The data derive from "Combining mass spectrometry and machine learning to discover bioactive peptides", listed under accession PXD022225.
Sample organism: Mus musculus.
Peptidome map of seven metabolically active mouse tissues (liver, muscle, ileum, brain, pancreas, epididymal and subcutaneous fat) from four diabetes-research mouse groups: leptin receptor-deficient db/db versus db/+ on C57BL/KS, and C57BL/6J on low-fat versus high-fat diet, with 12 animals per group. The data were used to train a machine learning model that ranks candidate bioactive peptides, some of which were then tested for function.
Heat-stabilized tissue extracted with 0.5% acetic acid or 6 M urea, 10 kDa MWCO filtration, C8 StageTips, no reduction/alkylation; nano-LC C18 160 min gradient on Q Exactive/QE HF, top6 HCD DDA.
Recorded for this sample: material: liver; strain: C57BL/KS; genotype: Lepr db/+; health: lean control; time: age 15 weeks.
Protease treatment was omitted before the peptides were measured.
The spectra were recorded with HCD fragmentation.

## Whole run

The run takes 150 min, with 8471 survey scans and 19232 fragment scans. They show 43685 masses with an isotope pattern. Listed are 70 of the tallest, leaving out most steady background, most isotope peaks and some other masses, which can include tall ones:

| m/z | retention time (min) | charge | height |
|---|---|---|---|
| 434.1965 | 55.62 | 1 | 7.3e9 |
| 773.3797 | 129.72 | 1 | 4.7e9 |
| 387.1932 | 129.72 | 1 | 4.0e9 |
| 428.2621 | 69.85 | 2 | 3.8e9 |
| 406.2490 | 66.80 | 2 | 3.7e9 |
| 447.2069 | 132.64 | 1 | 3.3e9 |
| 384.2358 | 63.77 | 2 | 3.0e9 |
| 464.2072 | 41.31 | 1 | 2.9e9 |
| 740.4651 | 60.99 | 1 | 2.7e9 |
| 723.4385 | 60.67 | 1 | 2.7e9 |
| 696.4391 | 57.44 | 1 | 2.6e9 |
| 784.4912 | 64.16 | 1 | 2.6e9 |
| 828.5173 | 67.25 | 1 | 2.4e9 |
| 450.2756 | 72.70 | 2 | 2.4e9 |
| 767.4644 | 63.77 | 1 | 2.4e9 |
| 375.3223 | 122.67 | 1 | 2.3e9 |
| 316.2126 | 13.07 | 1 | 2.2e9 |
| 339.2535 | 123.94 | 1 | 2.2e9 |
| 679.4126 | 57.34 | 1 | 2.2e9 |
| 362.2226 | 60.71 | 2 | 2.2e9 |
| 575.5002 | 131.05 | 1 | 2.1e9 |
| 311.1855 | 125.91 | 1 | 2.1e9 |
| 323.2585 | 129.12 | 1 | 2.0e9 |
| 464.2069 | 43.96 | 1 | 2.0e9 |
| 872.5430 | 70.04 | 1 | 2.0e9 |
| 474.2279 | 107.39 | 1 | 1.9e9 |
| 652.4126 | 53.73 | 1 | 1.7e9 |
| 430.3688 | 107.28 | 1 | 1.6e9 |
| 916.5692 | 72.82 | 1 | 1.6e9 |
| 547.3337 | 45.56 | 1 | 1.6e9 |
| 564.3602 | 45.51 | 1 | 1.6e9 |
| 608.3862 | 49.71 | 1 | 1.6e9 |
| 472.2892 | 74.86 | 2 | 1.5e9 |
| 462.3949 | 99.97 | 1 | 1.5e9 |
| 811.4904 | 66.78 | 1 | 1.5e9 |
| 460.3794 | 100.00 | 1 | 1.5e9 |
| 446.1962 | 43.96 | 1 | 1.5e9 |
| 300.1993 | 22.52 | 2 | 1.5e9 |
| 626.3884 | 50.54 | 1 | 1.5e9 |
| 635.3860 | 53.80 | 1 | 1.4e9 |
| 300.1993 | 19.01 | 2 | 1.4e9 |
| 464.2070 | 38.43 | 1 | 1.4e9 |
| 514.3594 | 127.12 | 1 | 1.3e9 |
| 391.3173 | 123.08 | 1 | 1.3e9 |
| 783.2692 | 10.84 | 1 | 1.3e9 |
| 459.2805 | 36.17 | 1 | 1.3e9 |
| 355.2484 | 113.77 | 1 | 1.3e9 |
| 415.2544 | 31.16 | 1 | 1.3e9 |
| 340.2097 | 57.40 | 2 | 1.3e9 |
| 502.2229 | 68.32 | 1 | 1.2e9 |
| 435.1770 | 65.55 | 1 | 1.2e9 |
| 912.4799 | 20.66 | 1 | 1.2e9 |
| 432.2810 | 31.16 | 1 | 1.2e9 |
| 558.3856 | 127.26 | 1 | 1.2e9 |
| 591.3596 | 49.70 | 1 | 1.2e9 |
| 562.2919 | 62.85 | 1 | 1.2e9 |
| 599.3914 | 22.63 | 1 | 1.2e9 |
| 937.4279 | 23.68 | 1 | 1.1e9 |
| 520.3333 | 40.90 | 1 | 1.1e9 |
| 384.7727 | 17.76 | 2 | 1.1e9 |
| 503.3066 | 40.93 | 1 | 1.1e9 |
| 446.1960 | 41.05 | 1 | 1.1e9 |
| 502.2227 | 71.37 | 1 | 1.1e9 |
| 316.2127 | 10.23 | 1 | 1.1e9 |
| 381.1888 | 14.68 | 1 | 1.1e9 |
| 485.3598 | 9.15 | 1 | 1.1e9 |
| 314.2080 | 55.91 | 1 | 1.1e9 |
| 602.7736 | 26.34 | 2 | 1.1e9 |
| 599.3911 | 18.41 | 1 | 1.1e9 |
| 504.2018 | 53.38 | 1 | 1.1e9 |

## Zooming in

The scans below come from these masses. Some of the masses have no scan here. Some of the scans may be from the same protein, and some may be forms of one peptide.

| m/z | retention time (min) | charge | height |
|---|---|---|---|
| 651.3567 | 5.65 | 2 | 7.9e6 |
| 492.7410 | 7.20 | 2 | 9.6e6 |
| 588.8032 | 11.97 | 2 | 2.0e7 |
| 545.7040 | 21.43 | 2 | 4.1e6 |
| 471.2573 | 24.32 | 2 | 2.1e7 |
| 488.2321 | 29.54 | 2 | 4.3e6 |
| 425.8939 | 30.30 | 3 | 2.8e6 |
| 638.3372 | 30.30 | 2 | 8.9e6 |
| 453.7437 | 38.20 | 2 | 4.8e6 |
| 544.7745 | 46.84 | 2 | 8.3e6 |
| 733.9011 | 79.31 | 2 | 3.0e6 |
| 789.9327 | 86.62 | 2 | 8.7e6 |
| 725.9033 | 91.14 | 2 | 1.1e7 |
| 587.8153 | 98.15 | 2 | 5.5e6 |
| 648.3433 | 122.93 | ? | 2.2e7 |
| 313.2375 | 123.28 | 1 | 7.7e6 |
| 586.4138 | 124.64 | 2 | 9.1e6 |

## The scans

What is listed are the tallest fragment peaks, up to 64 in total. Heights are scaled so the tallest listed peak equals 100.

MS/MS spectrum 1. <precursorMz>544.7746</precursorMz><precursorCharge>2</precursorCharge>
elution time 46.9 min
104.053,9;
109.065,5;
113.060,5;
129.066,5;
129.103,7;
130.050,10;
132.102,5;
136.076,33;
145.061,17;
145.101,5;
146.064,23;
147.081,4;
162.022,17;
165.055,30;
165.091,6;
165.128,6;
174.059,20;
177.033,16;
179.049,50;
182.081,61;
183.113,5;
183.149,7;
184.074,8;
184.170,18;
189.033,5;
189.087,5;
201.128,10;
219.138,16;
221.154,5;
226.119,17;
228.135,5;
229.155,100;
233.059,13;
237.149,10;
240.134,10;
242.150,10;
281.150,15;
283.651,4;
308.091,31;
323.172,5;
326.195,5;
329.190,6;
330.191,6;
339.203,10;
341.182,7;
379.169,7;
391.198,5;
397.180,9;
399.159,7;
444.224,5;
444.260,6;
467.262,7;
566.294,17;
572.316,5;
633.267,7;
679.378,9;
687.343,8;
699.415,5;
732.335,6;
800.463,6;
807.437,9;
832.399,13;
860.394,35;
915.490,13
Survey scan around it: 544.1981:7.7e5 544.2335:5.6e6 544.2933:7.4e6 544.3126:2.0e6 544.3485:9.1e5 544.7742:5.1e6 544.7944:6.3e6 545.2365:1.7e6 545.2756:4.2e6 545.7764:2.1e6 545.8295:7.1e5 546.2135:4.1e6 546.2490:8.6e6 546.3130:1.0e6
Peptide matches:
  [Acetyl]-MDTSRVQPI - 0.99
Assigned peaks:
104.053,9 (imm M);
109.065,5 (unassigned);
113.060,5 (unassigned);
129.066,5 (unassigned);
129.103,7 (unassigned);
130.050,10 (unassigned);
132.102,5 (y1);
136.076,33 (unassigned);
145.061,17 (unassigned);
145.101,5 (unassigned);
146.064,23 (a1);
147.081,4 (unassigned);
162.022,17 (unassigned);
165.055,30 (unassigned);
165.091,6 (unassigned);
165.128,6 (unassigned);
174.059,20 (b1);
177.033,16 (unassigned);
179.049,50 (unassigned);
182.081,61 (unassigned);
183.113,5 (unassigned);
183.149,7 (unassigned);
184.074,8 (unassigned);
184.170,18 (unassigned);
189.033,5 (unassigned);
189.087,5 (unassigned);
201.128,10 (unassigned);
219.138,16 (unassigned);
221.154,5 (unassigned);
226.119,17 (unassigned);
228.135,5 (unassigned);
229.155,100 (y2);
233.059,13 (unassigned);
237.149,10 (unassigned);
240.134,10 (unassigned);
242.150,10 (unassigned);
281.150,15 (unassigned);
283.651,4 (unassigned);
308.091,31 (unassigned);
323.172,5 (unassigned);
326.195,5 (unassigned);
329.190,6 (unassigned);
330.191,6 (unassigned);
339.203,10 (y3-18);
341.182,7 (unassigned);
379.169,7 (unassigned);
391.198,5 (unassigned);
397.180,9 (unassigned);
399.159,7 (unassigned);
444.224,5 (unassigned);
444.260,6 (TSRV internal);
467.262,7 (unassigned);
566.294,17 (unassigned);
572.316,5 (unassigned);
633.267,7 (b5);
679.378,9 (unassigned);
687.343,8 (unassigned);
699.415,5 (y6);
732.335,6 (b6);
800.463,6 (y7);
807.437,9 (unassigned);
832.399,13 (a7);
860.394,35 (b7);
915.490,13 (y8)

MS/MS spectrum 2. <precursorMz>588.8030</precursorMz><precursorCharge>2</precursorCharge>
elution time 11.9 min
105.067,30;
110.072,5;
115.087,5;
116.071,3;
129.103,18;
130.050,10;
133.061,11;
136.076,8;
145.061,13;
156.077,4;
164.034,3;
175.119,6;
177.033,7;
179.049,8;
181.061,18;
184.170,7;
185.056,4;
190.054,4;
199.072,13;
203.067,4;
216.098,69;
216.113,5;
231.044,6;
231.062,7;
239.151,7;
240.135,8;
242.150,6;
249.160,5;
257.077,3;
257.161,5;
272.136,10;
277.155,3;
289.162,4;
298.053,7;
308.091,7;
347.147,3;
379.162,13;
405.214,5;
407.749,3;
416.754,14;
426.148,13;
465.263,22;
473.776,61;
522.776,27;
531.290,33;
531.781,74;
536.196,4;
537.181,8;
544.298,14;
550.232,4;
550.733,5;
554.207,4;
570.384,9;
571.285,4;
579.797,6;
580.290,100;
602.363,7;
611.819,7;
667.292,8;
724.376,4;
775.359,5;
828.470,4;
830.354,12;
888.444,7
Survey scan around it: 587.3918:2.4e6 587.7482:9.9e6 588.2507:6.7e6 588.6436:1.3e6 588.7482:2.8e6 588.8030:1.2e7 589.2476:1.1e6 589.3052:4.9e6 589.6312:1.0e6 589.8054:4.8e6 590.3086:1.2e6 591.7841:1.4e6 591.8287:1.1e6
Peptide matches:
  DDTSRSIIRN - 0.99
Assigned peaks:
105.067,30 (unassigned);
110.072,5 (unassigned);
115.087,5 (unassigned);
116.071,3 (unassigned);
129.103,18 (unassigned);
130.050,10 (unassigned);
133.061,11 (y1);
136.076,8 (unassigned);
145.061,13 (unassigned);
156.077,4 (unassigned);
164.034,3 (unassigned);
175.119,6 (unassigned);
177.033,7 (unassigned);
179.049,8 (unassigned);
181.061,18 (unassigned);
184.170,7 (unassigned);
185.056,4 (unassigned);
190.054,4 (unassigned);
199.072,13 (unassigned);
203.067,4 (a2);
216.098,69 (unassigned);
216.113,5 (unassigned);
231.044,6 (unassigned);
231.062,7 (b2);
239.151,7 (unassigned);
240.135,8 (unassigned);
242.150,6 (unassigned);
249.160,5 (unassigned);
257.077,3 (unassigned);
257.161,5 (unassigned);
272.136,10 (y2-17);
277.155,3 (unassigned);
289.162,4 (y2);
298.053,7 (unassigned);
308.091,7 (unassigned);
347.147,3 (unassigned);
379.162,13 (unassigned);
405.214,5 (unassigned);
407.749,3 (unassigned);
416.754,14 (unassigned);
426.148,13 (unassigned);
465.263,22 (y8-17(2+));
473.776,61 (y8(2+));
522.776,27 (b9(2+));
531.290,33 (y9(2+));
531.781,74 (unassigned);
536.196,4 (unassigned);
537.181,8 (unassigned);
544.298,14 (unassigned);
550.232,4 (unassigned);
550.733,5 (unassigned);
554.207,4 (unassigned);
570.384,9 (unassigned);
571.285,4 (unassigned);
579.797,6 (prec-18(2+));
580.290,100 (prec-17(2+));
602.363,7 (y5);
611.819,7 (unassigned);
667.292,8 (unassigned);
724.376,4 (unassigned);
775.359,5 (b7);
828.470,4 (y7-17);
830.354,12 (unassigned);
888.444,7 (b8)

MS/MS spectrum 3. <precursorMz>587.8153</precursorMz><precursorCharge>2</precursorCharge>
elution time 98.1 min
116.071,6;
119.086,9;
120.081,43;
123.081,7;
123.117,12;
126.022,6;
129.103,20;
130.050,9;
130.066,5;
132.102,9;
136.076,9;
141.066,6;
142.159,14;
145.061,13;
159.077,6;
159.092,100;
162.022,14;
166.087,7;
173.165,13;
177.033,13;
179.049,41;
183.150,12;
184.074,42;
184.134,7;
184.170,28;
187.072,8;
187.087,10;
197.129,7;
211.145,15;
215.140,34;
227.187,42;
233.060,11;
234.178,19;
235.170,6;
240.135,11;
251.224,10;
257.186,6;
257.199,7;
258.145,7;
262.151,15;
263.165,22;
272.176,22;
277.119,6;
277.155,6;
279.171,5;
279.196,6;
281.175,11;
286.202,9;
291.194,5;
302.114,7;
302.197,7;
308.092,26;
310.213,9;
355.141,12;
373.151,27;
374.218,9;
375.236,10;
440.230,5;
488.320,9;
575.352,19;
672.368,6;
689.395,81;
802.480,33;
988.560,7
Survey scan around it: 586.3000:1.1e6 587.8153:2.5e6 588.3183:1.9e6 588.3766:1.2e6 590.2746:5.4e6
Peptide matches:
  ADWINSIIRS - 0.99
Assigned peaks:
116.071,6 (unassigned);
119.086,9 (unassigned);
120.081,43 (unassigned);
123.081,7 (unassigned);
123.117,12 (unassigned);
126.022,6 (unassigned);
129.103,20 (unassigned);
130.050,9 (unassigned);
130.066,5 (unassigned);
132.102,9 (unassigned);
136.076,9 (unassigned);
141.066,6 (unassigned);
142.159,14 (unassigned);
145.061,13 (unassigned);
159.077,6 (a2);
159.092,100 (imm W);
162.022,14 (unassigned);
166.087,7 (unassigned);
173.165,13 (unassigned);
177.033,13 (unassigned);
179.049,41 (unassigned);
183.150,12 (unassigned);
184.074,42 (unassigned);
184.134,7 (unassigned);
184.170,28 (unassigned);
187.072,8 (b2);
187.087,10 (unassigned);
197.129,7 (unassigned);
211.145,15 (unassigned);
215.140,34 (unassigned);
227.187,42 (unassigned);
233.060,11 (unassigned);
234.178,19 (unassigned);
235.170,6 (unassigned);
240.135,11 (unassigned);
251.224,10 (unassigned);
257.186,6 (unassigned);
257.199,7 (unassigned);
258.145,7 (unassigned);
262.151,15 (y2);
263.165,22 (unassigned);
272.176,22 (unassigned);
277.119,6 (unassigned);
277.155,6 (unassigned);
279.171,5 (y5-18(2+));
279.196,6 (unassigned);
281.175,11 (unassigned);
286.202,9 (unassigned);
291.194,5 (unassigned);
302.114,7 (unassigned);
302.197,7 (unassigned);
308.092,26 (unassigned);
310.213,9 (unassigned);
355.141,12 (b3-18);
373.151,27 (b3);
374.218,9 (unassigned);
375.236,10 (y3);
440.230,5 (unassigned);
488.320,9 (y4);
575.352,19 (y5);
672.368,6 (y6-17);
689.395,81 (y6);
802.480,33 (y7);
988.560,7 (y8)

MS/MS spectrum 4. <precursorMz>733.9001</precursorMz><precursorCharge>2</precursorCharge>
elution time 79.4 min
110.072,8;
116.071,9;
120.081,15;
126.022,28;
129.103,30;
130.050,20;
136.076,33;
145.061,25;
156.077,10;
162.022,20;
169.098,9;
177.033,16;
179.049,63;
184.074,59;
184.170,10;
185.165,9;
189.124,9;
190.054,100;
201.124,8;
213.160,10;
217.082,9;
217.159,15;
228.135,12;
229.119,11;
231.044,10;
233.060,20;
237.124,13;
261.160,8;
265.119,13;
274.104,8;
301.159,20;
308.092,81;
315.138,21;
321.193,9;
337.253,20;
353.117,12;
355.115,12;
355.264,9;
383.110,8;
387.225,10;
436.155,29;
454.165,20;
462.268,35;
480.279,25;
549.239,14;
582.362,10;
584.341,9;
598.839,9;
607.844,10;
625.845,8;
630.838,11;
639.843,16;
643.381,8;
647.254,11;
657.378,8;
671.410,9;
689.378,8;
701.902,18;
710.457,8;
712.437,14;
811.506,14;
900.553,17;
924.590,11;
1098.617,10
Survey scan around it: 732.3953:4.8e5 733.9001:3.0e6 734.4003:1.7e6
Peptide matches:
  [Acetyl]-M[Oxidation]YTITKGPSKLVA - 0.99
Assigned peaks:
110.072,8 (unassigned);
116.071,9 (unassigned);
120.081,15 (unassigned);
126.022,28 (unassigned);
129.103,30 (unassigned);
130.050,20 (unassigned);
136.076,33 (imm Y);
145.061,25 (unassigned);
156.077,10 (unassigned);
162.022,20 (unassigned);
169.098,9 (unassigned);
177.033,16 (unassigned);
179.049,63 (unassigned);
184.074,59 (unassigned);
184.170,10 (unassigned);
185.165,9 (unassigned);
189.124,9 (y2);
190.054,100 (b1);
201.124,8 (unassigned);
213.160,10 (unassigned);
217.082,9 (unassigned);
217.159,15 (unassigned);
228.135,12 (unassigned);
229.119,11 (unassigned);
231.044,10 (unassigned);
233.060,20 (unassigned);
237.124,13 (unassigned);
261.160,8 (unassigned);
265.119,13 (unassigned);
274.104,8 (unassigned);
301.159,20 (unassigned);
308.092,81 (unassigned);
315.138,21 (unassigned);
321.193,9 (unassigned);
337.253,20 (unassigned);
353.117,12 (b2);
355.115,12 (unassigned);
355.264,9 (unassigned);
383.110,8 (unassigned);
387.225,10 (unassigned);
436.155,29 (b3-18);
454.165,20 (b3);
462.268,35 (unassigned);
480.279,25 (unassigned);
549.239,14 (b4-18);
582.362,10 (unassigned);
584.341,9 (unassigned);
598.839,9 (unassigned);
607.844,10 (unassigned);
625.845,8 (unassigned);
630.838,11 (b11-18(2+));
639.843,16 (b11(2+));
643.381,8 (unassigned);
647.254,11 (unassigned);
657.378,8 (unassigned);
671.410,9 (y7);
689.378,8 (b12(2+));
701.902,18 (prec-64(2+));
710.457,8 (unassigned);
712.437,14 (unassigned);
811.506,14 (unassigned);
900.553,17 (y9);
924.590,11 (unassigned);
1098.617,10 (unassigned)

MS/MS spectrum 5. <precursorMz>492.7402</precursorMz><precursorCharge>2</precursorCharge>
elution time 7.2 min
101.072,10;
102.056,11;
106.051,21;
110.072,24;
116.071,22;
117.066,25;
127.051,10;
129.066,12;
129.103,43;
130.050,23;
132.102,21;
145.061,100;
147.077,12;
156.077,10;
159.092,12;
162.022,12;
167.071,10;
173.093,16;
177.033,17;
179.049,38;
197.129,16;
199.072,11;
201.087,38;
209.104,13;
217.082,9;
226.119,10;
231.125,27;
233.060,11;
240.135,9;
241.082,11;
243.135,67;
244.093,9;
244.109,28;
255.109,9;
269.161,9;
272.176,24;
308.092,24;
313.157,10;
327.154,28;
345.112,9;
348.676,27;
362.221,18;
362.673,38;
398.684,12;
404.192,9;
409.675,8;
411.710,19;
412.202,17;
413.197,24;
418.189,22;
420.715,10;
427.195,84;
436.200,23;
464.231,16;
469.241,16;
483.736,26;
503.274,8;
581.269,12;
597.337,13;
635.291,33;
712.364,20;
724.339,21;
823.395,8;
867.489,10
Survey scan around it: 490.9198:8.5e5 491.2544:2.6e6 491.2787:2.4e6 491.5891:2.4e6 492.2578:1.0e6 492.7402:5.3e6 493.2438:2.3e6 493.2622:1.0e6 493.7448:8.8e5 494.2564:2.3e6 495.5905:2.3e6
Peptide matches:
  GSQDKHAEL - 0.99
Assigned peaks:
101.072,10 (imm Q);
102.056,11 (imm E);
106.051,21 (unassigned);
110.072,24 (imm H);
116.071,22 (unassigned);
117.066,25 (a2);
127.051,10 (b2-18);
129.066,12 (unassigned);
129.103,43 (unassigned);
130.050,23 (unassigned);
132.102,21 (y1);
145.061,100 (b2);
147.077,12 (unassigned);
156.077,10 (unassigned);
159.092,12 (unassigned);
162.022,12 (unassigned);
167.071,10 (unassigned);
173.093,16 (AE-28 internal);
177.033,17 (unassigned);
179.049,38 (unassigned);
197.129,16 (unassigned);
199.072,11 (unassigned);
201.087,38 (AE internal);
209.104,13 (HA internal);
217.082,9 (unassigned);
226.119,10 (y4-18(2+));
231.125,27 (unassigned);
233.060,11 (unassigned);
240.135,9 (unassigned);
241.082,11 (unassigned);
243.135,67 (y2-18);
244.093,9 (QD internal);
244.109,28 (unassigned);
255.109,9 (b3-18);
269.161,9 (unassigned);
272.176,24 (unassigned);
308.092,24 (unassigned);
313.157,10 (unassigned);
327.154,28 (b6(2+));
345.112,9 (unassigned);
348.676,27 (unassigned);
362.221,18 (unassigned);
362.673,38 (b7(2+));
398.684,12 (unassigned);
404.192,9 (unassigned);
409.675,8 (unassigned);
411.710,19 (y7-18(2+));
412.202,17 (y7-17(2+));
413.197,24 (unassigned);
418.189,22 (b8-18(2+));
420.715,10 (y7(2+));
427.195,84 (b8(2+));
436.200,23 (unassigned);
464.231,16 (y8(2+));
469.241,16 (y4);
483.736,26 (prec-18(2+));
503.274,8 (unassigned);
581.269,12 (unassigned);
597.337,13 (y5);
635.291,33 (b6-18);
712.364,20 (y6);
724.339,21 (b7);
823.395,8 (y7-17);
867.489,10 (unassigned)

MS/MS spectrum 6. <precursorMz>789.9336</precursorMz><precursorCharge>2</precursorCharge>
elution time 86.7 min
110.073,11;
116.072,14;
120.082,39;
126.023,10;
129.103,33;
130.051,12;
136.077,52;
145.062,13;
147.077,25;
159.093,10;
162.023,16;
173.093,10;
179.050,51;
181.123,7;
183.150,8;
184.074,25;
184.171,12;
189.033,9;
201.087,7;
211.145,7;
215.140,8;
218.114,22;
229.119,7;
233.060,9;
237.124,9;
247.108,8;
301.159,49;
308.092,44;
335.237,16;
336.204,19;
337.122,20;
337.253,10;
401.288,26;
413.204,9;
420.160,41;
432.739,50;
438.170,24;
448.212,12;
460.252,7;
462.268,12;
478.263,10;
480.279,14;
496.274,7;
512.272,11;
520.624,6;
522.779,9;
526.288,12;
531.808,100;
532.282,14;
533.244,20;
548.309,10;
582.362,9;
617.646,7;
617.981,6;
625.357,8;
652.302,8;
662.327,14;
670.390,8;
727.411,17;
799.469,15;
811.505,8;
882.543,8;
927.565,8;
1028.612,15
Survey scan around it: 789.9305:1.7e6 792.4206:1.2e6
Peptide matches:
  [Acetyl]-MYTITKGPSKLVAQ - 0.99
Assigned peaks:
110.073,11 (unassigned);
116.072,14 (unassigned);
120.082,39 (unassigned);
126.023,10 (unassigned);
129.103,33 (unassigned);
130.051,12 (y1-17);
136.077,52 (imm Y);
145.062,13 (unassigned);
147.077,25 (y1);
159.093,10 (unassigned);
162.023,16 (unassigned);
173.093,10 (unassigned);
179.050,51 (unassigned);
181.123,7 (unassigned);
183.150,8 (unassigned);
184.074,25 (unassigned);
184.171,12 (unassigned);
189.033,9 (unassigned);
201.087,7 (y2-17);
211.145,7 (unassigned);
215.140,8 (unassigned);
218.114,22 (y2);
229.119,7 (unassigned);
233.060,9 (unassigned);
237.124,9 (unassigned);
247.108,8 (unassigned);
301.159,49 (unassigned);
308.092,44 (unassigned);
335.237,16 (unassigned);
336.204,19 (unassigned);
337.122,20 (b2);
337.253,10 (unassigned);
401.288,26 (unassigned);
413.204,9 (unassigned);
420.160,41 (b3-18);
432.739,50 (unassigned);
438.170,24 (b3);
448.212,12 (unassigned);
460.252,7 (unassigned);
462.268,12 (unassigned);
478.263,10 (unassigned);
480.279,14 (unassigned);
496.274,7 (unassigned);
512.272,11 (unassigned);
520.624,6 (unassigned);
522.779,9 (unassigned);
526.288,12 (unassigned);
531.808,100 (unassigned);
532.282,14 (unassigned);
533.244,20 (b4-18);
548.309,10 (unassigned);
582.362,9 (unassigned);
617.646,7 (unassigned);
617.981,6 (unassigned);
625.357,8 (unassigned);
652.302,8 (b5);
662.327,14 (unassigned);
670.390,8 (unassigned);
727.411,17 (unassigned);
799.469,15 (y8);
811.505,8 (unassigned);
882.543,8 (unassigned);
927.565,8 (y9);
1028.612,15 (y10)

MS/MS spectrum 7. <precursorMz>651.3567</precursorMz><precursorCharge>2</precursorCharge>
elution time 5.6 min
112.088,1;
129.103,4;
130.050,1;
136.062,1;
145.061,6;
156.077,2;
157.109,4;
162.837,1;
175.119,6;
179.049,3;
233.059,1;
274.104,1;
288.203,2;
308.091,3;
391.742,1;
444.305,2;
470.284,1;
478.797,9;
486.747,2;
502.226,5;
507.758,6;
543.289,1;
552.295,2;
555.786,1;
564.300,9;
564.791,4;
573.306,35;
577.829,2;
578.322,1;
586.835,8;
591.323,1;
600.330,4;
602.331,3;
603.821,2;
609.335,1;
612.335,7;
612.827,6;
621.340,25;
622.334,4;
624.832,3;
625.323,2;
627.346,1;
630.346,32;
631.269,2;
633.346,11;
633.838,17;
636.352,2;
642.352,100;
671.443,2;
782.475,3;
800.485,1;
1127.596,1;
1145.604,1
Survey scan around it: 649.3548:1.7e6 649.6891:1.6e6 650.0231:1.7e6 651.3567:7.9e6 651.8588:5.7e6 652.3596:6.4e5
Peptide matches:
  ESEREARRLR - 0.99
Assigned peaks:
112.088,1 (imm R-17);
129.103,4 (unassigned);
130.050,1 (unassigned);
136.062,1 (unassigned);
145.061,6 (unassigned);
156.077,2 (unassigned);
157.109,4 (y1-18);
162.837,1 (unassigned);
175.119,6 (y1);
179.049,3 (unassigned);
233.059,1 (unassigned);
274.104,1 (unassigned);
288.203,2 (y2);
308.091,3 (unassigned);
391.742,1 (y6-18(2+));
444.305,2 (y3);
470.284,1 (y7-17(2+));
478.797,9 (y7(2+));
486.747,2 (unassigned);
502.226,5 (b4);
507.758,6 (b8(2+));
543.289,1 (unassigned);
552.295,2 (unassigned);
555.786,1 (b9-17(2+));
564.300,9 (b9(2+));
564.791,4 (unassigned);
573.306,35 (unassigned);
577.829,2 (y9-18(2+));
578.322,1 (y9-17(2+));
586.835,8 (y9(2+));
591.323,1 (unassigned);
600.330,4 (unassigned);
602.331,3 (unassigned);
603.821,2 (unassigned);
609.335,1 (unassigned);
612.335,7 (unassigned);
612.827,6 (unassigned);
621.340,25 (unassigned);
622.334,4 (unassigned);
624.832,3 (unassigned);
625.323,2 (unassigned);
627.346,1 (unassigned);
630.346,32 (unassigned);
631.269,2 (b5);
633.346,11 (unassigned);
633.838,17 (unassigned);
636.352,2 (unassigned);
642.352,100 (prec-18(2+));
671.443,2 (y5);
782.475,3 (y6-18);
800.485,1 (y6);
1127.596,1 (b9);
1145.604,1 (unassigned)

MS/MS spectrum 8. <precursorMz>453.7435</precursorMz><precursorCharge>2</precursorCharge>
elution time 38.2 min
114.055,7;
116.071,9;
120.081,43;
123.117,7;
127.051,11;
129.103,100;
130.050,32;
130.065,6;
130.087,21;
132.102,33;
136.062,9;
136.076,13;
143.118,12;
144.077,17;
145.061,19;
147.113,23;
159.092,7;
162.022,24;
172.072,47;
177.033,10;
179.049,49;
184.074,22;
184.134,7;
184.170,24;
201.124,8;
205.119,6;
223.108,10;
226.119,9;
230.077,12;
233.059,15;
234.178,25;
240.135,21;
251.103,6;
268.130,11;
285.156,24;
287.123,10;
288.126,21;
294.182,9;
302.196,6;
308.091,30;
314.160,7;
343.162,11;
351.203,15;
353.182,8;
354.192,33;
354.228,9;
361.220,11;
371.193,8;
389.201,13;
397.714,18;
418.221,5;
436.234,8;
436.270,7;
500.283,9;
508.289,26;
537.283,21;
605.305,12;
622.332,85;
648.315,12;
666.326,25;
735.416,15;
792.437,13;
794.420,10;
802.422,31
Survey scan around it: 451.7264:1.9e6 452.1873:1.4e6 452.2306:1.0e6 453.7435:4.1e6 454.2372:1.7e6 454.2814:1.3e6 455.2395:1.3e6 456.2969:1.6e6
Peptide matches:
  NGLNFRSV - 0.99
Assigned peaks:
114.055,7 (unassigned);
116.071,9 (unassigned);
120.081,43 (imm F);
123.117,7 (unassigned);
127.051,11 (unassigned);
129.103,100 (unassigned);
130.050,32 (unassigned);
130.065,6 (unassigned);
130.087,21 (unassigned);
132.102,33 (unassigned);
136.062,9 (unassigned);
136.076,13 (unassigned);
143.118,12 (unassigned);
144.077,17 (a2);
145.061,19 (unassigned);
147.113,23 (unassigned);
159.092,7 (unassigned);
162.022,24 (unassigned);
172.072,47 (b2);
177.033,10 (unassigned);
179.049,49 (unassigned);
184.074,22 (unassigned);
184.134,7 (unassigned);
184.170,24 (unassigned);
201.124,8 (unassigned);
205.119,6 (y2);
223.108,10 (unassigned);
226.119,9 (unassigned);
230.077,12 (unassigned);
233.059,15 (unassigned);
234.178,25 (unassigned);
240.135,21 (unassigned);
251.103,6 (unassigned);
268.130,11 (b3-17);
285.156,24 (b3);
287.123,10 (unassigned);
288.126,21 (unassigned);
294.182,9 (unassigned);
302.196,6 (unassigned);
308.091,30 (unassigned);
314.160,7 (unassigned);
343.162,11 (unassigned);
351.203,15 (unassigned);
353.182,8 (unassigned);
354.192,33 (unassigned);
354.228,9 (unassigned);
361.220,11 (y3);
371.193,8 (unassigned);
389.201,13 (unassigned);
397.714,18 (unassigned);
418.221,5 (NFR internal);
436.234,8 (unassigned);
436.270,7 (unassigned);
500.283,9 (unassigned);
508.289,26 (y4);
537.283,21 (unassigned);
605.305,12 (y5-17);
622.332,85 (y5);
648.315,12 (unassigned);
666.326,25 (unassigned);
735.416,15 (y6);
792.437,13 (y7);
794.420,10 (unassigned);
802.422,31 (unassigned)

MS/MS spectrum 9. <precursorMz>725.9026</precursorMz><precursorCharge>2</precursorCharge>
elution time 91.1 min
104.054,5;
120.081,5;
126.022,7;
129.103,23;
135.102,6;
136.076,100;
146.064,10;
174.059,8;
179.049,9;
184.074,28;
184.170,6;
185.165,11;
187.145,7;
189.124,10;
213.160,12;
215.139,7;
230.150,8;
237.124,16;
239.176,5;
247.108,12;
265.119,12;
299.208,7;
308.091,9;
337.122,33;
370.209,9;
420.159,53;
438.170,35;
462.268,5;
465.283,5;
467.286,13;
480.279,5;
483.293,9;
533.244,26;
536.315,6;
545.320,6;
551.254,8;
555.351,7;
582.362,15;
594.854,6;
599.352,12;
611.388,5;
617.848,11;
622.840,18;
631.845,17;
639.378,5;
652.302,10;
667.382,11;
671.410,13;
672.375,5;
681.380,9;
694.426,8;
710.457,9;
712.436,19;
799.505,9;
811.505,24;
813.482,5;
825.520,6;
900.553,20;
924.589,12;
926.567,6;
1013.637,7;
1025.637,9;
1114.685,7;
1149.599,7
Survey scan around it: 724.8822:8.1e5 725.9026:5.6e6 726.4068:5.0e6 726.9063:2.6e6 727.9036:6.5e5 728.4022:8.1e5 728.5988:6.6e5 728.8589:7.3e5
Relative to scan 4, the neutral mass is about 15.99 Da lighter. Recurring here: scan 4's y2, y7 and y9. Moved by the same mass, divided by the ion's charge: that scan's b1 to 174.059, b2 to 337.122, b3 to 438.170, b11(2+) to 631.845, b12(2+) to 681.380.
Peptide matches:
  [Acetyl]-MYTITKGPSKLVA - 0.99
Assigned peaks:
104.054,5 (imm M);
120.081,5 (unassigned);
126.022,7 (unassigned);
129.103,23 (unassigned);
135.102,6 (unassigned);
136.076,100 (imm Y);
146.064,10 (a1);
174.059,8 (b1);
179.049,9 (unassigned);
184.074,28 (unassigned);
184.170,6 (unassigned);
185.165,11 (LV-28 internal);
187.145,7 (TI-28 internal);
189.124,10 (y2);
213.160,12 (LV internal);
215.139,7 (TI internal);
230.150,8 (TK internal);
237.124,16 (YT-28 internal);
239.176,5 (unassigned);
247.108,12 (YT-18 internal);
265.119,12 (YT internal);
299.208,7 (unassigned);
308.091,9 (unassigned);
337.122,33 (b2);
370.209,9 (KGPS internal);
420.159,53 (b3-18);
438.170,35 (b3);
462.268,5 (unassigned);
465.283,5 (unassigned);
467.286,13 (unassigned);
480.279,5 (unassigned);
483.293,9 (unassigned);
533.244,26 (b4-18);
536.315,6 (unassigned);
545.320,6 (unassigned);
551.254,8 (b4);
555.351,7 (unassigned);
582.362,15 (unassigned);
594.854,6 (unassigned);
599.352,12 (unassigned);
611.388,5 (unassigned);
617.848,11 (unassigned);
622.840,18 (b11-18(2+));
631.845,17 (b11(2+));
639.378,5 (y12(2+));
652.302,10 (b5);
667.382,11 (unassigned);
671.410,13 (y7);
672.375,5 (b12-18(2+));
681.380,9 (b12(2+));
694.426,8 (unassigned);
710.457,9 (unassigned);
712.436,19 (unassigned);
799.505,9 (y8);
811.505,24 (unassigned);
813.482,5 (unassigned);
825.520,6 (unassigned);
900.553,20 (y9);
924.589,12 (unassigned);
926.567,6 (unassigned);
1013.637,7 (y10);
1025.637,9 (unassigned);
1114.685,7 (y11);
1149.599,7 (b10)

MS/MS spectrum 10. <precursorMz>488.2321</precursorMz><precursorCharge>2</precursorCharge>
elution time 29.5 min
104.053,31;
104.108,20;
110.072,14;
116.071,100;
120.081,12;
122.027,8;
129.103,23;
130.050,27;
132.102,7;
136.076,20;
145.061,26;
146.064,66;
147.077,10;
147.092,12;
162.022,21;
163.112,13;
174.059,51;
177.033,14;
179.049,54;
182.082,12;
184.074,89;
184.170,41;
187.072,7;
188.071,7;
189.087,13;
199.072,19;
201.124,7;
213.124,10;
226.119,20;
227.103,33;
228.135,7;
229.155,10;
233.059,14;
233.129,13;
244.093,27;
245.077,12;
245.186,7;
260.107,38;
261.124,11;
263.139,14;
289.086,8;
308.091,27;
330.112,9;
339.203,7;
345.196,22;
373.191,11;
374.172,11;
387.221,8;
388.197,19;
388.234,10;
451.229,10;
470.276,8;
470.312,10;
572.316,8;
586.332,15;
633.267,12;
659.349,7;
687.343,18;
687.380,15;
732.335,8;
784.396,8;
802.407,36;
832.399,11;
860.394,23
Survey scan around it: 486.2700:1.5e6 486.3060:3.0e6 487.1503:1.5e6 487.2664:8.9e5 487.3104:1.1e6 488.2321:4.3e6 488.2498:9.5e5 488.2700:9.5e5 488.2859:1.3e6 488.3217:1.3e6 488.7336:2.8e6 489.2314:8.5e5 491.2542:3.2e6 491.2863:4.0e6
Relative to scan 1, the neutral mass is about 113.08 Da lighter. Shared peaks include scan 1's b1, b5, b6 and b7. Shifted by that mass: scan 1's y2 to 116.071 (y1 here), y6 to 586.332 (y5 here), y7 to 687.380 (y6 here), y8 to 802.407 (y7 here).
Peptide matches:
  [Acetyl]-MDTSRVQP - 0.99
Assigned peaks:
104.053,31 (imm M);
104.108,20 (unassigned);
110.072,14 (unassigned);
116.071,100 (y1);
120.081,12 (unassigned);
122.027,8 (unassigned);
129.103,23 (unassigned);
130.050,27 (unassigned);
132.102,7 (unassigned);
136.076,20 (unassigned);
145.061,26 (unassigned);
146.064,66 (a1);
147.077,10 (unassigned);
147.092,12 (unassigned);
162.022,21 (unassigned);
163.112,13 (unassigned);
174.059,51 (b1);
177.033,14 (unassigned);
179.049,54 (unassigned);
182.082,12 (unassigned);
184.074,89 (unassigned);
184.170,41 (unassigned);
187.072,7 (unassigned);
188.071,7 (unassigned);
189.087,13 (unassigned);
199.072,19 (unassigned);
201.124,7 (unassigned);
213.124,10 (unassigned);
226.119,20 (y2-18);
227.103,33 (y2-17);
228.135,7 (unassigned);
229.155,10 (unassigned);
233.059,14 (unassigned);
233.129,13 (unassigned);
244.093,27 (unassigned);
245.077,12 (unassigned);
245.186,7 (unassigned);
260.107,38 (unassigned);
261.124,11 (unassigned);
263.139,14 (unassigned);
289.086,8 (b2);
308.091,27 (unassigned);
330.112,9 (unassigned);
339.203,7 (unassigned);
345.196,22 (unassigned);
373.191,11 (unassigned);
374.172,11 (unassigned);
387.221,8 (unassigned);
388.197,19 (unassigned);
388.234,10 (unassigned);
451.229,10 (unassigned);
470.276,8 (unassigned);
470.312,10 (unassigned);
572.316,8 (unassigned);
586.332,15 (y5);
633.267,12 (b5);
659.349,7 (unassigned);
687.343,18 (unassigned);
687.380,15 (y6);
732.335,8 (b6);
784.396,8 (y7-18);
802.407,36 (y7);
832.399,11 (a7);
860.394,23 (b7)

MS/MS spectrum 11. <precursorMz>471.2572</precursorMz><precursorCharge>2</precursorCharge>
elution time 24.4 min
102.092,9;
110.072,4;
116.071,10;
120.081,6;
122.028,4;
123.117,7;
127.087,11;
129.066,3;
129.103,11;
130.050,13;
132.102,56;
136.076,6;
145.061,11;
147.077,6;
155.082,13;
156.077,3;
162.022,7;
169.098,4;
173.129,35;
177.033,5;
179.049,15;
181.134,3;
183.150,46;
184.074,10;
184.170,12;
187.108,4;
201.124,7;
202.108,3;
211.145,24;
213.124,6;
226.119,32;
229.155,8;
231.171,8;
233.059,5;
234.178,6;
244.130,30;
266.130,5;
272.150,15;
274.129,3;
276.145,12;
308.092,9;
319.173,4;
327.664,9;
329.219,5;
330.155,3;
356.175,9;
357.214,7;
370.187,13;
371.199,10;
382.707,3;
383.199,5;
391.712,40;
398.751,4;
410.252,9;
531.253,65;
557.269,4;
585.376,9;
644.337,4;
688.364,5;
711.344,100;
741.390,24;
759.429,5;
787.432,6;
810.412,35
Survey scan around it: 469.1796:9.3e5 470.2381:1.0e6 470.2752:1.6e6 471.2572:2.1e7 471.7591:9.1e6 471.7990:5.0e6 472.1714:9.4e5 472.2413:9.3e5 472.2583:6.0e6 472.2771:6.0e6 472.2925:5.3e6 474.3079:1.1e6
Peptide matches:
  GPVREGDVL - 0.99
Assigned peaks:
102.092,9 (unassigned);
110.072,4 (unassigned);
116.071,10 (unassigned);
120.081,6 (unassigned);
122.028,4 (unassigned);
123.117,7 (unassigned);
127.087,11 (a2);
129.066,3 (unassigned);
129.103,11 (unassigned);
130.050,13 (unassigned);
132.102,56 (y1);
136.076,6 (unassigned);
145.061,11 (unassigned);
147.077,6 (unassigned);
155.082,13 (b2);
156.077,3 (unassigned);
162.022,7 (unassigned);
169.098,4 (unassigned);
173.129,35 (unassigned);
177.033,5 (unassigned);
179.049,15 (unassigned);
181.134,3 (unassigned);
183.150,46 (unassigned);
184.074,10 (unassigned);
184.170,12 (unassigned);
187.108,4 (unassigned);
201.124,7 (unassigned);
202.108,3 (unassigned);
211.145,24 (unassigned);
213.124,6 (unassigned);
226.119,32 (unassigned);
229.155,8 (unassigned);
231.171,8 (y2);
233.059,5 (unassigned);
234.178,6 (unassigned);
244.130,30 (unassigned);
266.130,5 (unassigned);
272.150,15 (unassigned);
274.129,3 (unassigned);
276.145,12 (unassigned);
308.092,9 (unassigned);
319.173,4 (unassigned);
327.664,9 (unassigned);
329.219,5 (unassigned);
330.155,3 (unassigned);
356.175,9 (b7(2+));
357.214,7 (unassigned);
370.187,13 (unassigned);
371.199,10 (unassigned);
382.707,3 (unassigned);
383.199,5 (unassigned);
391.712,40 (unassigned);
398.751,4 (unassigned);
410.252,9 (b4);
531.253,65 (unassigned);
557.269,4 (unassigned);
585.376,9 (unassigned);
644.337,4 (unassigned);
688.364,5 (y6);
711.344,100 (b7);
741.390,24 (unassigned);
759.429,5 (unassigned);
787.432,6 (y7);
810.412,35 (b8)

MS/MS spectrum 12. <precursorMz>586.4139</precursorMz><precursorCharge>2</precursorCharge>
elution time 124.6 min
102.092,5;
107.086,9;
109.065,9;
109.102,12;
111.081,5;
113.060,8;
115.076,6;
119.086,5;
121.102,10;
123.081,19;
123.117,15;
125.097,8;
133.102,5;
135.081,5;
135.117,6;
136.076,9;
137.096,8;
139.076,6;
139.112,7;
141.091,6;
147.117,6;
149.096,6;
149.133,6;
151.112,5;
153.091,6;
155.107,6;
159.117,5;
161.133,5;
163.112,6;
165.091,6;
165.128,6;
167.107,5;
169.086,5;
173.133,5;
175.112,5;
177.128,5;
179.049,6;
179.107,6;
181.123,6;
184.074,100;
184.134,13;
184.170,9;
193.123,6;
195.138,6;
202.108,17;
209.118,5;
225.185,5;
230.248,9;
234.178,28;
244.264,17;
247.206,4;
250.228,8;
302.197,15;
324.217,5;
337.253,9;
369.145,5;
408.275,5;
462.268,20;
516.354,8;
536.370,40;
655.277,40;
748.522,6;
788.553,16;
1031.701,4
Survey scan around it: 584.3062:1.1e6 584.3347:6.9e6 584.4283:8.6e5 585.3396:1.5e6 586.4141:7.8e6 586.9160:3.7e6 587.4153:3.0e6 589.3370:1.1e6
Peptide matches: no reliable match

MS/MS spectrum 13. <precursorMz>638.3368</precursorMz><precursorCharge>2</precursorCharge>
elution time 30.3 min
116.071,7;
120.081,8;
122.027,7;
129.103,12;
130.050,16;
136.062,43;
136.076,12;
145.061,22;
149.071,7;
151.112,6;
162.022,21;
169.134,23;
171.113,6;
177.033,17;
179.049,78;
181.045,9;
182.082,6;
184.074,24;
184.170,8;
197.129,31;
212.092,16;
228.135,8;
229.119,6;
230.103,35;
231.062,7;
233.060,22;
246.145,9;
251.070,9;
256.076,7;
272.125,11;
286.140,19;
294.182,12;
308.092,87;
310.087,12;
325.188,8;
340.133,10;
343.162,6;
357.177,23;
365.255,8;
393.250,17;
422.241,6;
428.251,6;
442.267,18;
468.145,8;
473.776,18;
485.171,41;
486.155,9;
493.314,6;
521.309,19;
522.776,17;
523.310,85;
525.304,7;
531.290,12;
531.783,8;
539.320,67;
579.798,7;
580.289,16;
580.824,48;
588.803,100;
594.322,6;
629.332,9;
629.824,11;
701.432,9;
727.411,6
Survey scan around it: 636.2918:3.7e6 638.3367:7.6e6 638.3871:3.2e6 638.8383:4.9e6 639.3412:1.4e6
Against scan 2, this peptide measures about 99.07 Da heavier. The peaks in common include that scan's b2 and b9(2+). Moved by the same mass, divided by the ion's charge: scan 2's y5 to 701.432 (y6 here), y8(2+) to 523.310 (y9(2+) here), y9(2+) to 580.824 (y10(2+) here).
Peptide matches:
  DDTSRSIIRNV - 0.85
  other - 0.15
Assigned peaks:
116.071,7 (unassigned);
120.081,8 (unassigned);
122.027,7 (unassigned);
129.103,12 (unassigned);
130.050,16 (unassigned);
136.062,43 (unassigned);
136.076,12 (unassigned);
145.061,22 (unassigned);
149.071,7 (unassigned);
151.112,6 (unassigned);
162.022,21 (unassigned);
169.134,23 (unassigned);
171.113,6 (unassigned);
177.033,17 (unassigned);
179.049,78 (unassigned);
181.045,9 (unassigned);
182.082,6 (unassigned);
184.074,24 (unassigned);
184.170,8 (unassigned);
197.129,31 (unassigned);
212.092,16 (unassigned);
228.135,8 (unassigned);
229.119,6 (unassigned);
230.103,35 (unassigned);
231.062,7 (b2);
233.060,22 (unassigned);
246.145,9 (unassigned);
251.070,9 (unassigned);
256.076,7 (unassigned);
272.125,11 (unassigned);
286.140,19 (unassigned);
294.182,12 (unassigned);
308.092,87 (unassigned);
310.087,12 (unassigned);
325.188,8 (unassigned);
340.133,10 (unassigned);
343.162,6 (unassigned);
357.177,23 (unassigned);
365.255,8 (unassigned);
393.250,17 (unassigned);
422.241,6 (unassigned);
428.251,6 (unassigned);
442.267,18 (unassigned);
468.145,8 (unassigned);
473.776,18 (unassigned);
485.171,41 (unassigned);
486.155,9 (unassigned);
493.314,6 (unassigned);
521.309,19 (unassigned);
522.776,17 (b9(2+));
523.310,85 (y9(2+));
525.304,7 (unassigned);
531.290,12 (unassigned);
531.783,8 (unassigned);
539.320,67 (unassigned);
579.798,7 (b10(2+));
580.289,16 (unassigned);
580.824,48 (y10(2+));
588.803,100 (unassigned);
594.322,6 (unassigned);
629.332,9 (prec-18(2+));
629.824,11 (prec-17(2+));
701.432,9 (y6);
727.411,6 (unassigned)

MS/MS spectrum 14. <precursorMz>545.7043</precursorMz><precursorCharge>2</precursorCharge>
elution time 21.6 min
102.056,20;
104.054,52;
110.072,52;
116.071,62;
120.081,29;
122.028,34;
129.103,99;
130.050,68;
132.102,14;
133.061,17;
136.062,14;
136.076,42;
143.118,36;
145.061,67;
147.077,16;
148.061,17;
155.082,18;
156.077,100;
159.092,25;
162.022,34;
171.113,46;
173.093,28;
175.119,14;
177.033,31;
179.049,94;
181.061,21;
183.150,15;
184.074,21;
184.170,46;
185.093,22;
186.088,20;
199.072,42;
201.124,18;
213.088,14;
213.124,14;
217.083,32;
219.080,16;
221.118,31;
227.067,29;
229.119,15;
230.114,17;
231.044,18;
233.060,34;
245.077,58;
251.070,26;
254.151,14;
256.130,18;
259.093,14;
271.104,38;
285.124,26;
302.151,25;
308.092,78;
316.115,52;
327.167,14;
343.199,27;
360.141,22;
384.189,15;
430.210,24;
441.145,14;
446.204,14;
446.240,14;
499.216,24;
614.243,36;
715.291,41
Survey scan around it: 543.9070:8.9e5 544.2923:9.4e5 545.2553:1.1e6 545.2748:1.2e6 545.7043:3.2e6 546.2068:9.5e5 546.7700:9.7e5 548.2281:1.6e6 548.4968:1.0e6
Peptide matches:
  EDMTDDLDH - 0.99
Assigned peaks:
102.056,20 (a1);
104.054,52 (imm M);
110.072,52 (imm H);
116.071,62 (unassigned);
120.081,29 (unassigned);
122.028,34 (unassigned);
129.103,99 (unassigned);
130.050,68 (unassigned);
132.102,14 (unassigned);
133.061,17 (unassigned);
136.062,14 (unassigned);
136.076,42 (unassigned);
143.118,36 (unassigned);
145.061,67 (unassigned);
147.077,16 (unassigned);
148.061,17 (unassigned);
155.082,18 (unassigned);
156.077,100 (y1);
159.092,25 (unassigned);
162.022,34 (unassigned);
171.113,46 (unassigned);
173.093,28 (unassigned);
175.119,14 (unassigned);
177.033,31 (unassigned);
179.049,94 (unassigned);
181.061,21 (unassigned);
183.150,15 (unassigned);
184.074,21 (unassigned);
184.170,46 (unassigned);
185.093,22 (unassigned);
186.088,20 (unassigned);
199.072,42 (unassigned);
201.124,18 (unassigned);
213.088,14 (unassigned);
213.124,14 (unassigned);
217.083,32 (a2);
219.080,16 (unassigned);
221.118,31 (unassigned);
227.067,29 (b2-18);
229.119,15 (unassigned);
230.114,17 (unassigned);
231.044,18 (unassigned);
233.060,34 (unassigned);
245.077,58 (b2);
251.070,26 (unassigned);
254.151,14 (unassigned);
256.130,18 (unassigned);
259.093,14 (unassigned);
271.104,38 (y2);
285.124,26 (unassigned);
302.151,25 (unassigned);
308.092,78 (unassigned);
316.115,52 (unassigned);
327.167,14 (unassigned);
343.199,27 (unassigned);
360.141,22 (unassigned);
384.189,15 (y3);
430.210,24 (unassigned);
441.145,14 (unassigned);
446.204,14 (unassigned);
446.240,14 (unassigned);
499.216,24 (y4);
614.243,36 (y5);
715.291,41 (y6)

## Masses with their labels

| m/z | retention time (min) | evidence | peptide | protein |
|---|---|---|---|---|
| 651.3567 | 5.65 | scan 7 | ESEREARRLR | Rps28 |
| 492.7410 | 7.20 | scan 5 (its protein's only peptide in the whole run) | GSQDKHAEL | Ces2a (rests on one peptide) |
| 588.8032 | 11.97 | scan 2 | DDTSRSIIRN | Rps28 |
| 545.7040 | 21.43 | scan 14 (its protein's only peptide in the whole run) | EDMTDDLDH | Keg1 (rests on one peptide) |
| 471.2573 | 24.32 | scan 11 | GPVREGDVL | Rps28 |
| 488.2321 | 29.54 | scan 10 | [Acetyl]-MDTSRVQP | Rps28 |
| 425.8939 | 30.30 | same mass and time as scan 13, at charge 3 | DDTSRSIIRNV | Rps28 |
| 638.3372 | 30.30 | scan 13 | DDTSRSIIRNV | Rps28 |
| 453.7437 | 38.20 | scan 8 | NGLNFRSV | Elane |
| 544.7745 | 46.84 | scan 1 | [Acetyl]-MDTSRVQPI | Rps28 |
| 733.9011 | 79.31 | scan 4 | [Acetyl]-M[Oxidation]YTITKGPSKLVA | Mcrip2 |
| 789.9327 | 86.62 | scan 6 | [Acetyl]-MYTITKGPSKLVAQ | Mcrip2 |
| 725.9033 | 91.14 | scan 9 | [Acetyl]-MYTITKGPSKLVA | Mcrip2 |
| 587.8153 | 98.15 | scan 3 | ADWINSIIRS | Elane |
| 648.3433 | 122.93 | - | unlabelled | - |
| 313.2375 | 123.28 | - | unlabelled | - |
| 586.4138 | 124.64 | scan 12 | unlabelled | - |

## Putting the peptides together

- Scans 1, 2, 7, 10, 11 and 13: 6 peptides of Small ribosomal subunit protein eS28 (Rps28, P62858). These scans cover residues 1-9, 36-46, 48-56 and 60-69 of its 69 residues.
- Scans 3 and 8: 2 peptides of Neutrophil elastase (Elane, Q3UP87). These scans cover residues 72-79 and 239-248 of its 265 residues.
- Scans 4, 6 and 9: 2 peptides of MAPK regulated corepressor interacting protein 2 (Mcrip2, Q9CQB2). These scans cover residues 1-14 of its 160 residues.